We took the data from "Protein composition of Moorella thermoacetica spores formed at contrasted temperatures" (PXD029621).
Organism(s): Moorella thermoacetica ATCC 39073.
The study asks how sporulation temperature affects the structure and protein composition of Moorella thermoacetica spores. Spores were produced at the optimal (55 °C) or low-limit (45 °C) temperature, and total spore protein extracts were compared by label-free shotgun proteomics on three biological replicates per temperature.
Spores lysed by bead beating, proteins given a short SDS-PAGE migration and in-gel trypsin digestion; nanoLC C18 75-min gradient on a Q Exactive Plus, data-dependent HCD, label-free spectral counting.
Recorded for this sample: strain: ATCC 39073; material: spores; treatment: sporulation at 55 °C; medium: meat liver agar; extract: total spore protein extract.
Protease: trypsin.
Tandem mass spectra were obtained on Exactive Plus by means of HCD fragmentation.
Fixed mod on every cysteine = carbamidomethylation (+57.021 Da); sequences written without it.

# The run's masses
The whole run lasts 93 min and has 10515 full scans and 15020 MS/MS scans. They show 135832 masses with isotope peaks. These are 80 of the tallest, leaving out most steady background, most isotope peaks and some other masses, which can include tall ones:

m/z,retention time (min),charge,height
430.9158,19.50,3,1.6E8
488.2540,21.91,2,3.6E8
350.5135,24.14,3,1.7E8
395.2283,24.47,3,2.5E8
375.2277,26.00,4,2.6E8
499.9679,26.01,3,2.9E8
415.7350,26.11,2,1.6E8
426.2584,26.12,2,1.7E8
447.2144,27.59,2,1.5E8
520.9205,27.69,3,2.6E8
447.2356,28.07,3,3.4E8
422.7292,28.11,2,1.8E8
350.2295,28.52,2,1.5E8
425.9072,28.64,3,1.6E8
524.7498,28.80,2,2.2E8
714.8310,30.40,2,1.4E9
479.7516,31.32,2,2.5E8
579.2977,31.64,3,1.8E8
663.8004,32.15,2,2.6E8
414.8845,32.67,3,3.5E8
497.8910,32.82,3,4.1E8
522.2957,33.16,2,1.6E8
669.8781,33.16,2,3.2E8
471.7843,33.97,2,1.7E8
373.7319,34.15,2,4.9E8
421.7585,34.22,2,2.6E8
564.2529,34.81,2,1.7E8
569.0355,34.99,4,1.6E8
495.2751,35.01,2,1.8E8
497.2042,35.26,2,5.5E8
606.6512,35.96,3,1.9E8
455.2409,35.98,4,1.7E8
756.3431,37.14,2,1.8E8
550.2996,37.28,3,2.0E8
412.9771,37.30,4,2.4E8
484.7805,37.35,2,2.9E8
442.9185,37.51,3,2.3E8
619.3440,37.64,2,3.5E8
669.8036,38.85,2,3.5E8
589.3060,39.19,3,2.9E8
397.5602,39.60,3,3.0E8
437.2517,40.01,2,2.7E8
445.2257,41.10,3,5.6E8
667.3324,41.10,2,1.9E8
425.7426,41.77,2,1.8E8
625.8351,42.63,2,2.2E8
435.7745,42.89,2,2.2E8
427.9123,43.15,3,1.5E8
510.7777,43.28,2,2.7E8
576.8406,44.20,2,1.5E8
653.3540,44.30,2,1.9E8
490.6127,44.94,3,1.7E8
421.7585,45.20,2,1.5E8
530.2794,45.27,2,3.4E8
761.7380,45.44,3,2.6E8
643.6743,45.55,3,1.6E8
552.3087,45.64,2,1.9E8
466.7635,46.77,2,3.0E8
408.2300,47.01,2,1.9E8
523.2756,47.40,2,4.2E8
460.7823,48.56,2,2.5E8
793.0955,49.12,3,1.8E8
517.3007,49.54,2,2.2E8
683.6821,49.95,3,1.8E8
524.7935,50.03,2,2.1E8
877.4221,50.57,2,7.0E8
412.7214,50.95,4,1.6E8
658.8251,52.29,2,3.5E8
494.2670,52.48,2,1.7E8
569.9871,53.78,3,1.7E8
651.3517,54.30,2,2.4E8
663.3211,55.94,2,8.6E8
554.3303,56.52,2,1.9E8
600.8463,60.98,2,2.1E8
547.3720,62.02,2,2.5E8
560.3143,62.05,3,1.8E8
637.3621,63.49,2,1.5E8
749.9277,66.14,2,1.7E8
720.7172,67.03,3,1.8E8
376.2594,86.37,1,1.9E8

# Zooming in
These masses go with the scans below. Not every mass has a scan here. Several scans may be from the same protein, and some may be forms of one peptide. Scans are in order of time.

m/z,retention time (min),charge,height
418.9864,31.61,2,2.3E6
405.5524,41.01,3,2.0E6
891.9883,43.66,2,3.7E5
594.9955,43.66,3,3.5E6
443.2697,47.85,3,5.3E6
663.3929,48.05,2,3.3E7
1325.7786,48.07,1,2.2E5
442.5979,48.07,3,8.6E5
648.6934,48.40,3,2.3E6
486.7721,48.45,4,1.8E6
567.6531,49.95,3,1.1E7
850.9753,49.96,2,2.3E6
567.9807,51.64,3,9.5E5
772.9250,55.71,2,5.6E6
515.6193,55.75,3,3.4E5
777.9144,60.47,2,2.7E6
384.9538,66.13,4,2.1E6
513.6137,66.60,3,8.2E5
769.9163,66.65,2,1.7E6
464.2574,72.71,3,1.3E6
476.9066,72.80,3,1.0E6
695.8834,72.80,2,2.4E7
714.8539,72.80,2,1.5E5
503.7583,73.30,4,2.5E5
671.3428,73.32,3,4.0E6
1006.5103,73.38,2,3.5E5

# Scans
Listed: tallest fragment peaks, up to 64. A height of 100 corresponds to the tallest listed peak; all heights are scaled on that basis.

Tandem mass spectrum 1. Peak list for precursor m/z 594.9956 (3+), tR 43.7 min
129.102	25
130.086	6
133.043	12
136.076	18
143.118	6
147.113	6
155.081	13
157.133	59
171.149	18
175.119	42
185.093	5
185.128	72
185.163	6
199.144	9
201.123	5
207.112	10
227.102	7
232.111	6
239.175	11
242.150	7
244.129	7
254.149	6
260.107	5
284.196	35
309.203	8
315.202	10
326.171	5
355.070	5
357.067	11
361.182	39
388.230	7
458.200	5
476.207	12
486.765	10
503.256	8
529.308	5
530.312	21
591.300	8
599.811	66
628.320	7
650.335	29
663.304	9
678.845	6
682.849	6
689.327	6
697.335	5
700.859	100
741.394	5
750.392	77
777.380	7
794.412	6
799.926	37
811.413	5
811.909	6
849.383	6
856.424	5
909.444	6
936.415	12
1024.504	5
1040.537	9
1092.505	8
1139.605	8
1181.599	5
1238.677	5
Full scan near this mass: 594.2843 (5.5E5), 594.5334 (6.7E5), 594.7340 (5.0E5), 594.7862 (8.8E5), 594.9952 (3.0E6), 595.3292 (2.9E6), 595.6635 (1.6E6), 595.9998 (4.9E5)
Interpreted peaks:
157.133: a2+
171.149: int. VV-CO
175.119: y1+
185.128: b2+
199.144: int. VV
201.123: int. VT
227.102: int. PE
242.150: int. VAA
284.196: b3+
326.171: int. PEV
361.182: y3+
458.200: y4-H2O+
476.207: y4+
486.765: y9++
591.300: y11-NH3++
599.811: y11++
650.335: y12++
700.859: y13++
741.394: y14-H2O++
750.392: y14++
799.926: y15++
856.424: y8-NH3+
1181.599: y11-NH3+
Putative peptide: ALVVTTPEVAAVRDADR - near certain
From: Septum site-determining protein MinD (Moth_0542, Q2RL17)

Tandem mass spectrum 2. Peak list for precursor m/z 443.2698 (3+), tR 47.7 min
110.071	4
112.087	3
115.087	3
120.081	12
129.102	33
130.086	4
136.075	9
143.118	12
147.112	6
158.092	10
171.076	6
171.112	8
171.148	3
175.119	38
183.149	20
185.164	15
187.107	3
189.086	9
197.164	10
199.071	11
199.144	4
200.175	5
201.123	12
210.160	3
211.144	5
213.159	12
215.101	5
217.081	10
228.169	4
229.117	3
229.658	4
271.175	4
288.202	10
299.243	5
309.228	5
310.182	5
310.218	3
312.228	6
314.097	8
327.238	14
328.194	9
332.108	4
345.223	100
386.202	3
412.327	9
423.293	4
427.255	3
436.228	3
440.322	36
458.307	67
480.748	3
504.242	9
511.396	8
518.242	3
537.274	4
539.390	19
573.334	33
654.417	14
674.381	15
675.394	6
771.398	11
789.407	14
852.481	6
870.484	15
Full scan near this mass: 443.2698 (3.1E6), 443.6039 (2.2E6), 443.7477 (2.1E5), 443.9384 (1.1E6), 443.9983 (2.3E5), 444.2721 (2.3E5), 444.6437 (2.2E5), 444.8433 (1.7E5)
Interpreted peaks:
112.087: immonium R-NH3
143.118: int. IG-CO
158.092: y1-NH3+
171.112: int. IG
171.148: int. VV-CO
175.119: y1+
185.164: int. VL-CO
187.107: int. VD-CO
189.086: int. DT-CO
199.071: int. DT-H2O
199.144: int. VV
200.175: a2+
201.123: int. DI-CO
210.160: b2-H2O+
211.144: b2-NH3+
213.159: int. VL
215.101: int. VD
217.081: int. DT
228.169: b2+
229.117: int. DI
229.658: y4++
271.175: y2-NH3+
288.202: y2+
299.243: a3+
309.228: b3-H2O+
312.228: int. VVL
314.097: int. DTD-H2O
327.238: b3+
328.194: y3-NH3+
332.108: int. DTD
345.223: y3+
386.202: y7-H2O++
412.327: a4+
423.293: b4-NH3+
427.255: int. VLVD
436.228: y8-NH3++
440.322: b4+
458.307: y4+
511.396: a5+
539.390: b5+
573.334: y5+
654.417: b6+
674.381: y6+
771.398: y7-H2O+
789.407: y7+
852.481: b8-H2O+
870.484: b8+
Putative peptide: KVVLVDTDIGLR - near certain
From: Septum site-determining protein MinD (Moth_0542, Q2RL17)

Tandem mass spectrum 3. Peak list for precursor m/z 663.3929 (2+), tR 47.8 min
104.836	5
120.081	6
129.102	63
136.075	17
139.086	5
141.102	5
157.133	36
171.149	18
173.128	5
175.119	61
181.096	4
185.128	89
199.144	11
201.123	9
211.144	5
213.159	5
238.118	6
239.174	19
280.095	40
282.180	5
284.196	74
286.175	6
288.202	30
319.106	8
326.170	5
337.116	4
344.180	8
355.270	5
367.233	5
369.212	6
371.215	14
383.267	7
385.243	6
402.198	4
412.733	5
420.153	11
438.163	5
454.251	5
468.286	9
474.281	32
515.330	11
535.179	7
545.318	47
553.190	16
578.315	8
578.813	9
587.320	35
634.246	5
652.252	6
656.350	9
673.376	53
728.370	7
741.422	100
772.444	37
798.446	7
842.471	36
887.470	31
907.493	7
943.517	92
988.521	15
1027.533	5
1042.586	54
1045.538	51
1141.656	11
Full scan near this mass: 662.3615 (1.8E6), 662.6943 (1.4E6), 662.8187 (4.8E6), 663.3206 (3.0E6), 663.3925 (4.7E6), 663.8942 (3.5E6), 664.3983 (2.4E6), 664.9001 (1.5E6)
Relative to scan 1, the neutral mass is about 457.19 Da lighter. The peaks in common include scan 1's b2+, b3+ and y1+. Shifted by that mass, divided by the ion's charge: scan 1's y11++ to 371.215 (y7++ here).
Interpreted peaks:
157.133: a2+
171.149: int. VV-CO
173.128: int. VT-CO
175.119: y1+
185.128: b2+
199.144: int. VV
201.123: int. VT
213.159: int. LV
284.196: b3+
326.170: int. PEV
355.270: a4+
371.215: y7++
383.267: b4+
412.733: y8-H2O++
515.330: y5+
741.422: y7+
842.471: y8+
943.517: y9+
1042.586: y10+
1141.656: y11+
Putative peptide: ALVVTTPEVAAVR - near certain
From: Septum site-determining protein MinD (Moth_0542, Q2RL17)

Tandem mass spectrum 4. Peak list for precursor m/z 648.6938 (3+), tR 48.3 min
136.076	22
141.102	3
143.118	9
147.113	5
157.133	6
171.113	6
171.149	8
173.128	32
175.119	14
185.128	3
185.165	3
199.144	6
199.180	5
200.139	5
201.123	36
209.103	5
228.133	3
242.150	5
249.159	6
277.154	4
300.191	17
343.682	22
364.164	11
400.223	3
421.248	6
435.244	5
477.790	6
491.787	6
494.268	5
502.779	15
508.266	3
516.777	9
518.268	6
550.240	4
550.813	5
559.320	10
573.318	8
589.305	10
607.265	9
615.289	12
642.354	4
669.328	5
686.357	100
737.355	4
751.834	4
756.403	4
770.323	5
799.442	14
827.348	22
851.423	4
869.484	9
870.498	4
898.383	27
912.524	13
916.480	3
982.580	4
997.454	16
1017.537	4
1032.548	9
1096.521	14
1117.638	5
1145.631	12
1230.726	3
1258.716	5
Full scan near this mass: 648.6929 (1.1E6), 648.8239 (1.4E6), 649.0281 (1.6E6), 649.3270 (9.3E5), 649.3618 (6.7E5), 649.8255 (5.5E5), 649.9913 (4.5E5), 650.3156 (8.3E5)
Interpreted peaks:
136.076: immonium Y
175.119: y1+
200.139: int. NL-CO
228.133: int. NL
249.159: int. LY-CO
277.154: int. LY
343.682: y6++
435.244: b7++
508.266: b8-NH3++
516.777: b8++
518.268: y4+
573.318: b9++
589.305: y5+
642.354: b5+
669.328: y6-NH3+
686.357: y6+
756.403: b6+
799.442: y7+
869.484: b7+
912.524: y8+
1032.548: b8+
1117.638: a9+
1145.631: b9+
1230.726: a10+
1258.716: b10+
Putative peptide: DKRLENLYLLPANQTR - near certain
From: Septum site-determining protein MinD (Moth_0542, Q2RL17)
Further peaks fit a co-eluting peptide: TVVVAGYGWCGK [z=2] - y1+ 147.113, b2+ 201.123, b3+ 300.191, y3+ 364.164, y4+ 550.240, y5+ 607.265, y6+ 770.323, y7+ 827.348, y8+ 898.383, y9+ 997.454, y10+ 1096.521

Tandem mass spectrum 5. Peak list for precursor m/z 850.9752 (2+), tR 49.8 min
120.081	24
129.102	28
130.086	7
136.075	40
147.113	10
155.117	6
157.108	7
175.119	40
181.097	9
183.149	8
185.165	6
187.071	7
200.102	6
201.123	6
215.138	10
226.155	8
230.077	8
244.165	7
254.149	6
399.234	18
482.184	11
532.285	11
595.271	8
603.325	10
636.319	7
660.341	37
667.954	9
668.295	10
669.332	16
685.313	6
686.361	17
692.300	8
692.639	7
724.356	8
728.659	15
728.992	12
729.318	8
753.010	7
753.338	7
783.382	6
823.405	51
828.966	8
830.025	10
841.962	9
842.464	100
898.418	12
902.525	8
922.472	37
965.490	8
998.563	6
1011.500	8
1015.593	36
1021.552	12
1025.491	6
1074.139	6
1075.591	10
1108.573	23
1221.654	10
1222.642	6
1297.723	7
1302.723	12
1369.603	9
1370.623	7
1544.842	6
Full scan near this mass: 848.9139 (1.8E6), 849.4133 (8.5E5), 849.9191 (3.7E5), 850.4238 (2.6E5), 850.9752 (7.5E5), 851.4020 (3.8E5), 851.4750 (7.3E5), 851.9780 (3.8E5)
Compared with scan 4, this peptide measures about 243.12 Da lighter. Recurring here: scan 4's y1+ and y6+. Moved by the same mass: scan 4's b5+ to 399.234 (b3+ here), b10+ to 1015.593 (b8+ here).
Interpreted peaks:
136.075: immonium Y
157.108: y1-H2O+
175.119: y1+
399.234: b3+
669.332: y6-NH3+
686.361: y6+
841.962: p-H2O++
842.464: p-NH3++
998.563: b8-NH3+
1015.593: b8+
1075.591: y9+
1297.723: b11+
1302.723: y11+
1544.842: y13+
Putative peptide: RLENLYLLPANQTR - near certain
From: Septum site-determining protein MinD (Moth_0542, Q2RL17)

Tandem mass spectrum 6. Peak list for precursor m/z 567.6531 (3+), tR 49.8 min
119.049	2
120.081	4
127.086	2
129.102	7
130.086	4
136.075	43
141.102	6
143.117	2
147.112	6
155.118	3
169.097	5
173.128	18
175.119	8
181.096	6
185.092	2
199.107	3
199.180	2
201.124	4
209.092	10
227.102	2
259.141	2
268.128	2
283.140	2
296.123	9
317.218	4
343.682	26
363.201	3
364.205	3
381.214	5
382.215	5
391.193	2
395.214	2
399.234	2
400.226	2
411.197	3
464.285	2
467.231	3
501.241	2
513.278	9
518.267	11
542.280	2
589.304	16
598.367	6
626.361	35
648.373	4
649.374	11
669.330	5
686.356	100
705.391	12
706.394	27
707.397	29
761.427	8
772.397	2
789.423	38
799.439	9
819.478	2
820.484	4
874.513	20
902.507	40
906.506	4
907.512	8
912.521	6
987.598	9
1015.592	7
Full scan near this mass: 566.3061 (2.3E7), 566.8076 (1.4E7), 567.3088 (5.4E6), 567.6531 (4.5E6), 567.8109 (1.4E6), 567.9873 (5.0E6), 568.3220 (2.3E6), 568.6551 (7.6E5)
Same neutral mass as scan 5, at another charge and at about the same time. The peaks in common include that scan's b3+, b8+, y1+ and y6+.
Interpreted peaks:
127.086: b2-NH3++
136.075: immonium Y
141.102: int. PA-CO
169.097: int. PA
175.119: y1+
259.141: y2-NH3+
283.140: int. PAN
343.682: y6++
395.214: b6++
399.234: b3+
400.226: y7++
411.197: int. PANQ
501.241: y4-NH3+
513.278: b4+
518.267: y4+
589.304: y5+
598.367: a5+
626.361: b5+
669.330: y6-NH3+
686.356: y6+
761.427: a6+
772.397: b6-NH3+
789.423: b6+
799.439: y7+
874.513: a7+
902.507: b7+
912.521: y8+
987.598: a8+
1015.592: b8+
Putative peptide: RLENLYLLPANQTR - near certain
From: Septum site-determining protein MinD (Moth_0542, Q2RL17)
Further peaks fit a co-eluting peptide: EPSLGPSFGIK [z=2] - y1+ 147.112, b2+ 227.102, y3+ 317.218, y4+ 464.285, y6+ 648.373, y7+ 705.391

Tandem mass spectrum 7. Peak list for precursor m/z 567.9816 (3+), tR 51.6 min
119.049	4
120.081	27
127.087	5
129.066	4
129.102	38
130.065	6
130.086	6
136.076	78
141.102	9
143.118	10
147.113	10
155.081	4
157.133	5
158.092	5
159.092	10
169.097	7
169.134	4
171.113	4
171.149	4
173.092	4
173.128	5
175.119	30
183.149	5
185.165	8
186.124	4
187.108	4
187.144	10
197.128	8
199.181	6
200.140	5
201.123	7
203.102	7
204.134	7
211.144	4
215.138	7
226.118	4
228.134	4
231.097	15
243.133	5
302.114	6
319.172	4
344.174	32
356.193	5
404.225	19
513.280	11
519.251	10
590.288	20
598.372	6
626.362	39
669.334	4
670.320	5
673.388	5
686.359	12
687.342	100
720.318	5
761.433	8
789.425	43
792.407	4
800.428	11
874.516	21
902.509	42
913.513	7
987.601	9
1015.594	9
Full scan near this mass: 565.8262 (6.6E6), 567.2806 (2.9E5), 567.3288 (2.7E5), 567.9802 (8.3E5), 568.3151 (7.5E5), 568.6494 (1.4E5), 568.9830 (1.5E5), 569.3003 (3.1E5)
Relative to scan 6, the neutral mass is about 0.99 Da heavier. The peaks in common include that scan's b4+, b5+, b6+, b7+, b8+ and y1+. Shifted by that mass, divided by the ion's charge: that scan's y4+ to 519.251, y5+ to 590.288, y6+ to 687.342, y6++ to 344.174, y7+ to 800.428.
Interpreted peaks:
127.087: b2-NH3++
136.076: immonium Y
141.102: int. PA-CO
158.092: y1-NH3+
169.097: int. PA
175.119: y1+
183.149: int. LP-CO
200.140: int. NL-CO
211.144: int. LP
215.138: int. LE-CO
228.134: int. NL
243.133: int. LE
344.174: y6++
404.225: y3+
513.280: b4+
519.251: y4+
590.288: y5+
626.362: b5+
669.334: y6-H2O+
670.320: y6-NH3+
687.342: y6+
761.433: a6+
789.425: b6+
800.428: y7+
874.516: a7+
902.509: b7+
913.513: y8+
987.601: a8+
1015.594: b8+
Putative peptide: RLENLYLLPAN[Deamidated]QTR - near certain
From: Septum site-determining protein MinD (Moth_0542, Q2RL17)

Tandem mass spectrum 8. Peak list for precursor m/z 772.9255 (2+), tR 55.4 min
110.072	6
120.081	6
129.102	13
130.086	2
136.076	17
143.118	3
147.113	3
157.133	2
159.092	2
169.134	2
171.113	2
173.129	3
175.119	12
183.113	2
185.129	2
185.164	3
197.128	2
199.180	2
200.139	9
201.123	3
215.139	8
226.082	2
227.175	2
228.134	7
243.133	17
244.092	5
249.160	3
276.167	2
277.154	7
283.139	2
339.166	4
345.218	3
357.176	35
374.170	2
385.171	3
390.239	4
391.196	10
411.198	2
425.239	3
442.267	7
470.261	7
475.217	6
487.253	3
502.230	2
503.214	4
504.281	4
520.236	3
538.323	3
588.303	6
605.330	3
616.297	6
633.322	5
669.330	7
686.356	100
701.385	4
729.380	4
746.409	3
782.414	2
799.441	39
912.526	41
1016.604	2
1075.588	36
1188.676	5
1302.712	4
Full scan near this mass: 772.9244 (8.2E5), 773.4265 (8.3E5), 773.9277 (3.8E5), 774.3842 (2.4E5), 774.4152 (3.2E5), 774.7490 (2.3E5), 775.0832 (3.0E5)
Relative to scan 5, this peptide measures about 156.10 Da lighter. The peaks in common include that scan's y1+, y6+, y9+ and y11+. Moved by the same mass: that scan's b3+ to 243.133 (b2+ here).
Interpreted peaks:
136.076: immonium Y
175.119: y1+
199.180: int. LL-CO
200.139: int. NL-CO
215.139: a2+
226.082: int. EN-H2O
227.175: int. LL
228.134: int. NL
243.133: b2+
244.092: int. EN
249.160: int. LY-CO
276.167: y2+
277.154: int. LY
283.139: int. PAN
339.166: b3-H2O+
357.176: b3+
390.239: int. LYL
391.196: int. NLY
411.198: int. PANQ
442.267: a4+
470.261: b4+
504.281: int. NLYL
520.236: int. ENLY
605.330: a5+
616.297: b5-NH3+
633.322: b5+
669.330: y6-NH3+
686.356: y6+
729.380: b6-NH3+
746.409: b6+
782.414: y7-NH3+
799.441: y7+
912.526: y8+
1075.588: y9+
1188.676: y10+
1302.712: y11+
Putative peptide: LENLYLLPANQTR - near certain
From: Septum site-determining protein MinD (Moth_0542, Q2RL17)

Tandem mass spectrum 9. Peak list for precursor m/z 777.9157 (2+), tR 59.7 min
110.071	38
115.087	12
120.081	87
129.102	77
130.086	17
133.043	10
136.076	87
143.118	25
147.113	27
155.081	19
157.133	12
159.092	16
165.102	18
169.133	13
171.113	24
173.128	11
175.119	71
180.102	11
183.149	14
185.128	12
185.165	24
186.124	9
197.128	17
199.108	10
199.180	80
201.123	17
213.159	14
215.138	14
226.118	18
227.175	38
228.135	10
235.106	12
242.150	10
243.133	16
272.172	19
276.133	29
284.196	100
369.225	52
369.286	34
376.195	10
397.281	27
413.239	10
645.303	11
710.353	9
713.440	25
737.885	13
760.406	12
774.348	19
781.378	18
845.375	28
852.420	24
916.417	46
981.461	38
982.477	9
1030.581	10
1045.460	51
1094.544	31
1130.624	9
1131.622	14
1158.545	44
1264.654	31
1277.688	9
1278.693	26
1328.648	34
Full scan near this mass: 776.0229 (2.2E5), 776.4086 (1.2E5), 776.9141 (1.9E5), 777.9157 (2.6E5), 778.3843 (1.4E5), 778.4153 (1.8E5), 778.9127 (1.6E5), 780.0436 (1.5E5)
Interpreted peaks:
175.119: y1+
199.180: a2+
227.175: b2+
272.172: y2+
284.196: b3+
369.225: y3+
369.286: a4+
397.281: b4+
413.239: int. GLLE
645.303: y5+
774.348: y6+
781.378: y7-CH4SO+
845.375: y7+
852.420: y8-CH4SO+
916.417: y8+
981.461: y9-CH4SO+
1045.460: y9+
1094.544: y10-CH4SO+
1158.545: y10+
1264.654: y12-CH4SO+
1328.648: y12+
Putative peptide: IIGLLEAAEM[Oxidation]EPPR - near certain
From: Septum site-determining protein MinD (Moth_0542, Q2RL17)

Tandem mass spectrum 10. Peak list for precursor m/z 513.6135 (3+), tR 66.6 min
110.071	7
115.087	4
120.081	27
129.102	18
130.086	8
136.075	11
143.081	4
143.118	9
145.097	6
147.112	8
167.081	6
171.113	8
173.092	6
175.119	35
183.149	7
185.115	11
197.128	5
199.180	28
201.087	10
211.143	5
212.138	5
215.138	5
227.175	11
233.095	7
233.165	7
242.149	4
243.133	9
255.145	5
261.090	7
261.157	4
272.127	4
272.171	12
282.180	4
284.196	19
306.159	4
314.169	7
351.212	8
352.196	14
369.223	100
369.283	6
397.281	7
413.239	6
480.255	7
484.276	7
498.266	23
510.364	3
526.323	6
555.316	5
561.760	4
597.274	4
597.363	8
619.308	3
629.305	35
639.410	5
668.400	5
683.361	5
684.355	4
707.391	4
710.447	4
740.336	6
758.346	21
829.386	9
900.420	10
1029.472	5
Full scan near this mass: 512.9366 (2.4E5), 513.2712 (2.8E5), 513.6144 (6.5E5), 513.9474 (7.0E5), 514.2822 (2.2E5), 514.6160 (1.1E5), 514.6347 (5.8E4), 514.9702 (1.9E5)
Relative to scan 9, this peptide measures about 16.00 Da lighter. Recurring here: scan 9's b2+, b3+, b4+, y1+, y2+ and y3+. Moved by the same mass: scan 9's y5+ to 629.305, y6+ to 758.346, y7+ to 829.386, y8+ to 900.420, y9+ to 1029.472.
Interpreted peaks:
115.087: int. AA-CO
143.081: int. AA
143.118: int. IG-CO
171.113: int. IG
173.092: int. EA-CO
175.119: y1+
185.115: y3++
199.180: a2+
201.087: int. EA
215.138: int. LE-CO
227.175: b2+
233.095: int. EM-CO
243.133: int. LE
255.145: y2-NH3+
261.090: int. EM
272.171: y2+
284.196: b3+
314.169: int. LEA
351.212: y3-H2O+
352.196: y3-NH3+
369.223: y3+
369.283: a4+
397.281: b4+
413.239: int. GLLE
480.255: y4-H2O+
498.266: y4+
510.364: b5+
619.308: y11-H2O++
629.305: y5+
639.410: b6+
710.447: b7+
740.336: y6-H2O+
758.346: y6+
829.386: y7+
900.420: y8+
1029.472: y9+
Putative peptide: IIGLLEAAEMEPPR - near certain
From: Septum site-determining protein MinD (Moth_0542, Q2RL17)

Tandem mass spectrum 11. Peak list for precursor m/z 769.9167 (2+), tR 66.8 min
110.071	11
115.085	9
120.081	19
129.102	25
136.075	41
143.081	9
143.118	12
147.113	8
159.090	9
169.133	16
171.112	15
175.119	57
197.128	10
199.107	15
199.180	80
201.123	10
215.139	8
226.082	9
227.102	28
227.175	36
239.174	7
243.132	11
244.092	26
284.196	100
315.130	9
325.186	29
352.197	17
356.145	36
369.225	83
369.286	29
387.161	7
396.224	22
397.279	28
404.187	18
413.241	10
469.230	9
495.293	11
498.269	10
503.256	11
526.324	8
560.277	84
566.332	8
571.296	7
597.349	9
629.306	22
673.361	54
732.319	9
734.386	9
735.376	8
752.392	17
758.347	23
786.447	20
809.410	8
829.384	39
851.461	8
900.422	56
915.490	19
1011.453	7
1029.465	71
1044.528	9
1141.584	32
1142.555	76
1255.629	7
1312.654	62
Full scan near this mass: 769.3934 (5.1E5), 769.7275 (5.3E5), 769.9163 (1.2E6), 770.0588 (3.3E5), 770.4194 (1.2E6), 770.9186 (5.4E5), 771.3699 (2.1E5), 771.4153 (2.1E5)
Same neutral mass as scan 10, in a different charge state and at about the same time. Shared peaks include that scan's y1+, y3+, y4+, y5+, y6+, y7+, y8+ and y9+.
Interpreted peaks:
115.085: int. AA-CO
143.081: int. AA
143.118: int. IG-CO
171.112: int. IG
175.119: y1+
199.107: int. EP-CO
199.180: a2+
215.139: int. LE-CO
227.102: int. EP
227.175: b2+
243.132: int. LE
284.196: b3+
352.197: y3-NH3+
369.225: y3+
369.286: a4+
397.279: b4+
413.241: int. GLLE
498.269: y4+
629.306: y5+
758.347: y6+
829.384: y7+
900.422: y8+
1011.453: y9-H2O+
1029.465: y9+
1142.555: y10+
1255.629: y11+
1312.654: y12+
Putative peptide: IIGLLEAAEMEPPR - near certain
From: Septum site-determining protein MinD (Moth_0542, Q2RL17)

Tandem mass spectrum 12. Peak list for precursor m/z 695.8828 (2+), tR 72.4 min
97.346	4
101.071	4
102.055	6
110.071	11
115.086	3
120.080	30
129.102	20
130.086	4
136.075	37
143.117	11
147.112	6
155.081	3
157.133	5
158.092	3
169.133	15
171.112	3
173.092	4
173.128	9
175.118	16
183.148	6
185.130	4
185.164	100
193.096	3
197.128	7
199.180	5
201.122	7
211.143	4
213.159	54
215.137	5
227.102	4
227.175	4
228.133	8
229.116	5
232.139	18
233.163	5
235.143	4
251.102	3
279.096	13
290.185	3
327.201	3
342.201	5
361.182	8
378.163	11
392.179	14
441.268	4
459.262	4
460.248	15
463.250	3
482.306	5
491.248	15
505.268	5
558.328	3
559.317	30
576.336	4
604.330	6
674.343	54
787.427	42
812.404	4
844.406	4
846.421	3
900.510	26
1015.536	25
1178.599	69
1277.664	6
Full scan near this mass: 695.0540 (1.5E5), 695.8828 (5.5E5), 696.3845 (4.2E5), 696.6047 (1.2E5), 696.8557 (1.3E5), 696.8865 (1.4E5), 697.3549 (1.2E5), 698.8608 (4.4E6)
Interpreted peaks:
102.055: immonium E
136.075: immonium Y
158.092: y1-NH3+
175.118: y1+
185.164: a2+
199.180: int. LI-CO
201.122: int. DL-CO
213.159: b2+
227.175: int. LI
229.116: int. DL
232.139: y2+
251.102: int. YD-CO
279.096: int. YD
342.201: int. DLI
361.182: y3+
378.163: int. VYD
392.179: int. YDL
441.268: int. LIDV
460.248: y4+
463.250: a4+
491.248: b4+
559.317: y5+
576.336: a5+
604.330: b5+
674.343: y6+
787.427: y7+
900.510: y8+
1015.536: y9+
1178.599: y10+
1277.664: y11+
Putative peptide: IVYDLIDVVEGR - near certain
From: Septum site-determining protein MinD (Moth_0542, Q2RL17)

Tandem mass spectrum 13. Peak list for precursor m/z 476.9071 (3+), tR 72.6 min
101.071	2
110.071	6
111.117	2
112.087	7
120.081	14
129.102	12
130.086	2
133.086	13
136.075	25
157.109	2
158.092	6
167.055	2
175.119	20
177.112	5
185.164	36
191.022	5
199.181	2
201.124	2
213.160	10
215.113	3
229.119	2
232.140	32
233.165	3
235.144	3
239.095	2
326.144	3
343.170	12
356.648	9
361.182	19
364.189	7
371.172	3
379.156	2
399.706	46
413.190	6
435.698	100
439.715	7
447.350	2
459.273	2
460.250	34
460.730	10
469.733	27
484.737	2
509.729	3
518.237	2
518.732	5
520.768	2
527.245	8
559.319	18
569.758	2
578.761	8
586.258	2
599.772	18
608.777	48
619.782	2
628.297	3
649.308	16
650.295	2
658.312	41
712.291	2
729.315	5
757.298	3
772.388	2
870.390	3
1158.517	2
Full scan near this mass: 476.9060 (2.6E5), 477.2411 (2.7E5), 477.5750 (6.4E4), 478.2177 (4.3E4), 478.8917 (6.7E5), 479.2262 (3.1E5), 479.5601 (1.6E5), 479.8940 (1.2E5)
Compared with scan 12, this peptide measures about 37.95 Da heavier. Shared peaks include that scan's b2+, y1+, y2+, y3+, y4+ and y5+. Moved by the same mass: scan 12's y6+ to 712.291.
Interpreted peaks:
112.087: immonium R-NH3
136.075: immonium Y
157.109: y1-H2O+
158.092: y1-NH3+
175.119: y1+
185.164: a2+
201.124: int. DL-CO
213.160: b2+
215.113: y2-NH3+
229.119: int. DL
232.140: y2+
343.170: y3-H2O+
356.648: y6++
361.182: y3+
413.190: y7++
460.250: y4+
460.730: y8-H2O++
469.733: y8++
518.237: y9-H2O++
518.732: y9-NH3++
527.245: y9++
559.319: y5+
599.772: y10-H2O++
608.777: y10++
649.308: y11-H2O++
658.312: y11++
712.291: y6+
870.390: b7+
Putative peptide: IVYDLIDVVEGR and a calcium ion in place of two protons (+37.947 Da), position not fixed by the fragments - very likely
From: Septum site-determining protein MinD (Moth_0542, Q2RL17)

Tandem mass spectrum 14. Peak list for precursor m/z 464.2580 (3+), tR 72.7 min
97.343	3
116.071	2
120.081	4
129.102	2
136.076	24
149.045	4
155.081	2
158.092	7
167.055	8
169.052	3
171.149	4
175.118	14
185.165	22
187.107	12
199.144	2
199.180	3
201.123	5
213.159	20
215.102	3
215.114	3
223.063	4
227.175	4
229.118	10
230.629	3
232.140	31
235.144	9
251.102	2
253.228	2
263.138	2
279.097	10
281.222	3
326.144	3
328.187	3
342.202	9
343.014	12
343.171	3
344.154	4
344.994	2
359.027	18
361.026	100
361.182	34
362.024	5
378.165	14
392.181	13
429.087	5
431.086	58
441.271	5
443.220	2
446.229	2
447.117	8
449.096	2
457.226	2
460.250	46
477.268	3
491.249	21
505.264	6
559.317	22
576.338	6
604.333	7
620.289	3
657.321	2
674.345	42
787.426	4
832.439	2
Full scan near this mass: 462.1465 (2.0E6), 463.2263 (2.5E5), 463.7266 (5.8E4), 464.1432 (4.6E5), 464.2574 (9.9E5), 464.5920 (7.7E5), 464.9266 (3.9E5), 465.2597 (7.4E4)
The same neutral mass as scan 12, in a different charge state and at about the same time. The peaks in common include scan 12's b5+, y1+, y2+, y3+, y4+, y5+, y6+ and y7+.
Interpreted peaks:
136.076: immonium Y
158.092: y1-NH3+
171.149: int. VV-CO
175.118: y1+
185.165: a2+
187.107: int. DV-CO
199.144: int. VV
199.180: int. LI-CO
201.123: int. DL-CO
213.159: b2+
215.102: int. DV
215.114: y2-NH3+
227.175: int. LI
229.118: int. DL
230.629: y4++
232.140: y2+
235.144: int. VY-CO
251.102: int. YD-CO
263.138: int. VY
279.097: int. YD
328.187: int. IDV
342.202: int. DLI
343.171: y3-H2O+
344.154: y3-NH3+
361.182: y3+
378.165: int. VYD
392.181: int. YDL
441.271: int. LIDV
443.220: y4-NH3+
457.226: int. DLID
460.250: y4+
491.249: b4+
505.264: int. YDLI
559.317: y5+
576.338: a5+
604.333: b5+
657.321: y6-NH3+
674.345: y6+
787.426: y7+
832.439: b7+
Putative peptide: IVYDLIDVVEGR - near certain
From: Septum site-determining protein MinD (Moth_0542, Q2RL17)

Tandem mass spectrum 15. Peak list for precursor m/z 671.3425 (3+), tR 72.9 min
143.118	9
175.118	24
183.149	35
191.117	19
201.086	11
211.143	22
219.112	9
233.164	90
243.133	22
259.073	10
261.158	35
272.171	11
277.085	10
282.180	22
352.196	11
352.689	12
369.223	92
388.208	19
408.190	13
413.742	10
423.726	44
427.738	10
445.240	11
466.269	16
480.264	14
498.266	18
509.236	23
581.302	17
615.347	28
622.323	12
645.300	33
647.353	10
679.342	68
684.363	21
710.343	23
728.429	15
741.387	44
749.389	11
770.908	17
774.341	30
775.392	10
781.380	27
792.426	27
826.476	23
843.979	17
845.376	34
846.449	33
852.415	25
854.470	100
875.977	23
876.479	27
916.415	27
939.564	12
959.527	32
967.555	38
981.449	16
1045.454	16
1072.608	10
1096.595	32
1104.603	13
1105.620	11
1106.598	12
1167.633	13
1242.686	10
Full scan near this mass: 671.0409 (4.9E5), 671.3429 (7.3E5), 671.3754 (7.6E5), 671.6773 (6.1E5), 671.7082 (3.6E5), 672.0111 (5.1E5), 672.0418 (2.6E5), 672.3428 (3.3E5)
Against scan 9, this peptide measures about 457.19 Da heavier. The peaks in common include scan 9's y1+, y2+, y3+, y5+, y6+, y7+, y8+ and y9+. Shifted by that mass: scan 9's b2+ to 684.363 (b6+ here), b3+ to 741.387 (b7+ here), b4+ to 854.470 (b8+ here).
Interpreted peaks:
175.118: y1+
272.171: y2+
352.196: y3-NH3+
369.223: y3+
427.738: b8++
498.266: y4+
581.302: y5-CH4SO+
645.300: y5+
684.363: b6+
710.343: y6-CH4SO+
741.387: b7+
774.341: y6+
781.380: y7-CH4SO+
826.476: a8+
845.376: y7+
852.415: y8-CH4SO+
854.470: b8+
916.415: y8+
939.564: a9+
967.555: b9+
1045.454: y9+
1096.595: b10+
1167.633: b11+
Putative peptide: DADRIIGLLEAAEM[Oxidation]EPPR - near certain
From: Septum site-determining protein MinD (Moth_0542, Q2RL17)

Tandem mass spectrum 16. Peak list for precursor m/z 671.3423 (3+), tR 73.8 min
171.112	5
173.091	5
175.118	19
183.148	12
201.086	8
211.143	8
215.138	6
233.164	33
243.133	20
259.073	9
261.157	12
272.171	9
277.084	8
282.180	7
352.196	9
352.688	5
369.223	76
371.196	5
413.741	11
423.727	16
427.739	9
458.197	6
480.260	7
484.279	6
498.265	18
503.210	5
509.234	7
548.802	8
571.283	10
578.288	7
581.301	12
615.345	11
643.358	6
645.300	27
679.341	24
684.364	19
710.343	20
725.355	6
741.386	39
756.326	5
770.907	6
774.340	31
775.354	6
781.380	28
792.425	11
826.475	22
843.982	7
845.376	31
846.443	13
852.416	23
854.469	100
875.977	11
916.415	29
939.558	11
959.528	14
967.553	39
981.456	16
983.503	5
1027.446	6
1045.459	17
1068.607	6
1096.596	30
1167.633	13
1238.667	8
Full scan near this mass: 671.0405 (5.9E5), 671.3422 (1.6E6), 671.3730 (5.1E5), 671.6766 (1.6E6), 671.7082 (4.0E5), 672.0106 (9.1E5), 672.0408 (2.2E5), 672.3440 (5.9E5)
The same precursor as scan 15. The peaks in common include that scan's y2+, y3+, y4+, y5+, y6+, y7+, y8+ and y9+.
Interpreted peaks:
171.112: int. IG
173.091: int. EA-CO
175.118: y1+
201.086: int. EA
215.138: int. LE-CO
243.133: int. LE
259.073: int. EM[Oxidation]-H2O
272.171: y2+
277.084: int. EM[Oxidation]
352.196: y3-NH3+
369.223: y3+
371.196: b7++
427.739: b8++
458.197: b4+
484.279: b9++
498.265: y4+
548.802: b10++
571.283: b5+
581.301: y5-CH4SO+
645.300: y5+
684.364: b6+
710.343: y6-CH4SO+
741.386: b7+
756.326: y6-H2O+
774.340: y6+
781.380: y7-CH4SO+
826.475: a8+
845.376: y7+
852.416: y8-CH4SO+
854.469: b8+
916.415: y8+
939.558: a9+
967.553: b9+
981.456: y9-CH4SO+
1027.446: y9-H2O+
1045.459: y9+
1068.607: a10+
1096.596: b10+
1167.633: b11+
1238.667: b12+
Putative peptide: DADRIIGLLEAAEM[Oxidation]EPPR - near certain
From: Septum site-determining protein MinD (Moth_0542, Q2RL17)

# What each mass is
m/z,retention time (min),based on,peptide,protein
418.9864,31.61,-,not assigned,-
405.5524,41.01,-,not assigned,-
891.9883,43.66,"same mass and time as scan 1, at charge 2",ALVVTTPEVAAVRDADR,Septum site-determining protein MinD (Q2RL17)
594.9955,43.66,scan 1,ALVVTTPEVAAVRDADR,Septum site-determining protein MinD (Q2RL17)
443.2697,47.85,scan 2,KVVLVDTDIGLR,Septum site-determining protein MinD (Q2RL17)
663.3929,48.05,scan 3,ALVVTTPEVAAVR,Septum site-determining protein MinD (Q2RL17)
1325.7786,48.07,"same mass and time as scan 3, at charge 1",ALVVTTPEVAAVR,Septum site-determining protein MinD (Q2RL17)
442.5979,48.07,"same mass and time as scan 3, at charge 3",ALVVTTPEVAAVR,Septum site-determining protein MinD (Q2RL17)
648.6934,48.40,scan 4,DKRLENLYLLPANQTR,Septum site-determining protein MinD (Q2RL17)
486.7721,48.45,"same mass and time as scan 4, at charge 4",DKRLENLYLLPANQTR,Septum site-determining protein MinD (Q2RL17)
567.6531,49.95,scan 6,RLENLYLLPANQTR,Septum site-determining protein MinD (Q2RL17)
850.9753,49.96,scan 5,RLENLYLLPANQTR,Septum site-determining protein MinD (Q2RL17)
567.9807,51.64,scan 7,RLENLYLLPAN[Deamidated]QTR,Septum site-determining protein MinD (Q2RL17)
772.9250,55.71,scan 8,LENLYLLPANQTR,Septum site-determining protein MinD (Q2RL17)
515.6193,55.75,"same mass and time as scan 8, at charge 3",LENLYLLPANQTR,Septum site-determining protein MinD (Q2RL17)
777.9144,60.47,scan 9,IIGLLEAAEM[Oxidation]EPPR,Septum site-determining protein MinD (Q2RL17)
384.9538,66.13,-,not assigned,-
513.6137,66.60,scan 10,IIGLLEAAEMEPPR,Septum site-determining protein MinD (Q2RL17)
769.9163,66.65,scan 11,IIGLLEAAEMEPPR,Septum site-determining protein MinD (Q2RL17)
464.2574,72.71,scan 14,IVYDLIDVVEGR,Septum site-determining protein MinD (Q2RL17)
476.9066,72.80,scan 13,IVYDLIDVVEGR with a calcium ion in place of two protons (+37.947 Da) (unlocalised),Septum site-determining protein MinD (Q2RL17)
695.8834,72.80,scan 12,IVYDLIDVVEGR,Septum site-determining protein MinD (Q2RL17)
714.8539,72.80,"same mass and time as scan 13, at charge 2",IVYDLIDVVEGR with a calcium ion in place of two protons (+37.947 Da); the site is not settled,Septum site-determining protein MinD (Q2RL17)
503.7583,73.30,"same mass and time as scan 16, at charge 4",DADRIIGLLEAAEM[Oxidation]EPPR,Septum site-determining protein MinD (Q2RL17)
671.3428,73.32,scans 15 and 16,DADRIIGLLEAAEM[Oxidation]EPPR,Septum site-determining protein MinD (Q2RL17)
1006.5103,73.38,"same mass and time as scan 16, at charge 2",DADRIIGLLEAAEM[Oxidation]EPPR,Septum site-determining protein MinD (Q2RL17)

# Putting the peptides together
- Scans 1, 2, 3, 4, 5, 6, 7, 8, 9, 10, 11, 12, 13, 14, 15 and 16: 9 peptides of Septum site-determining protein MinD (Moth_0542, Q2RL17). These scans cover residues 33-44, 56-67, 77-92 and 138-168 of its 263 residues.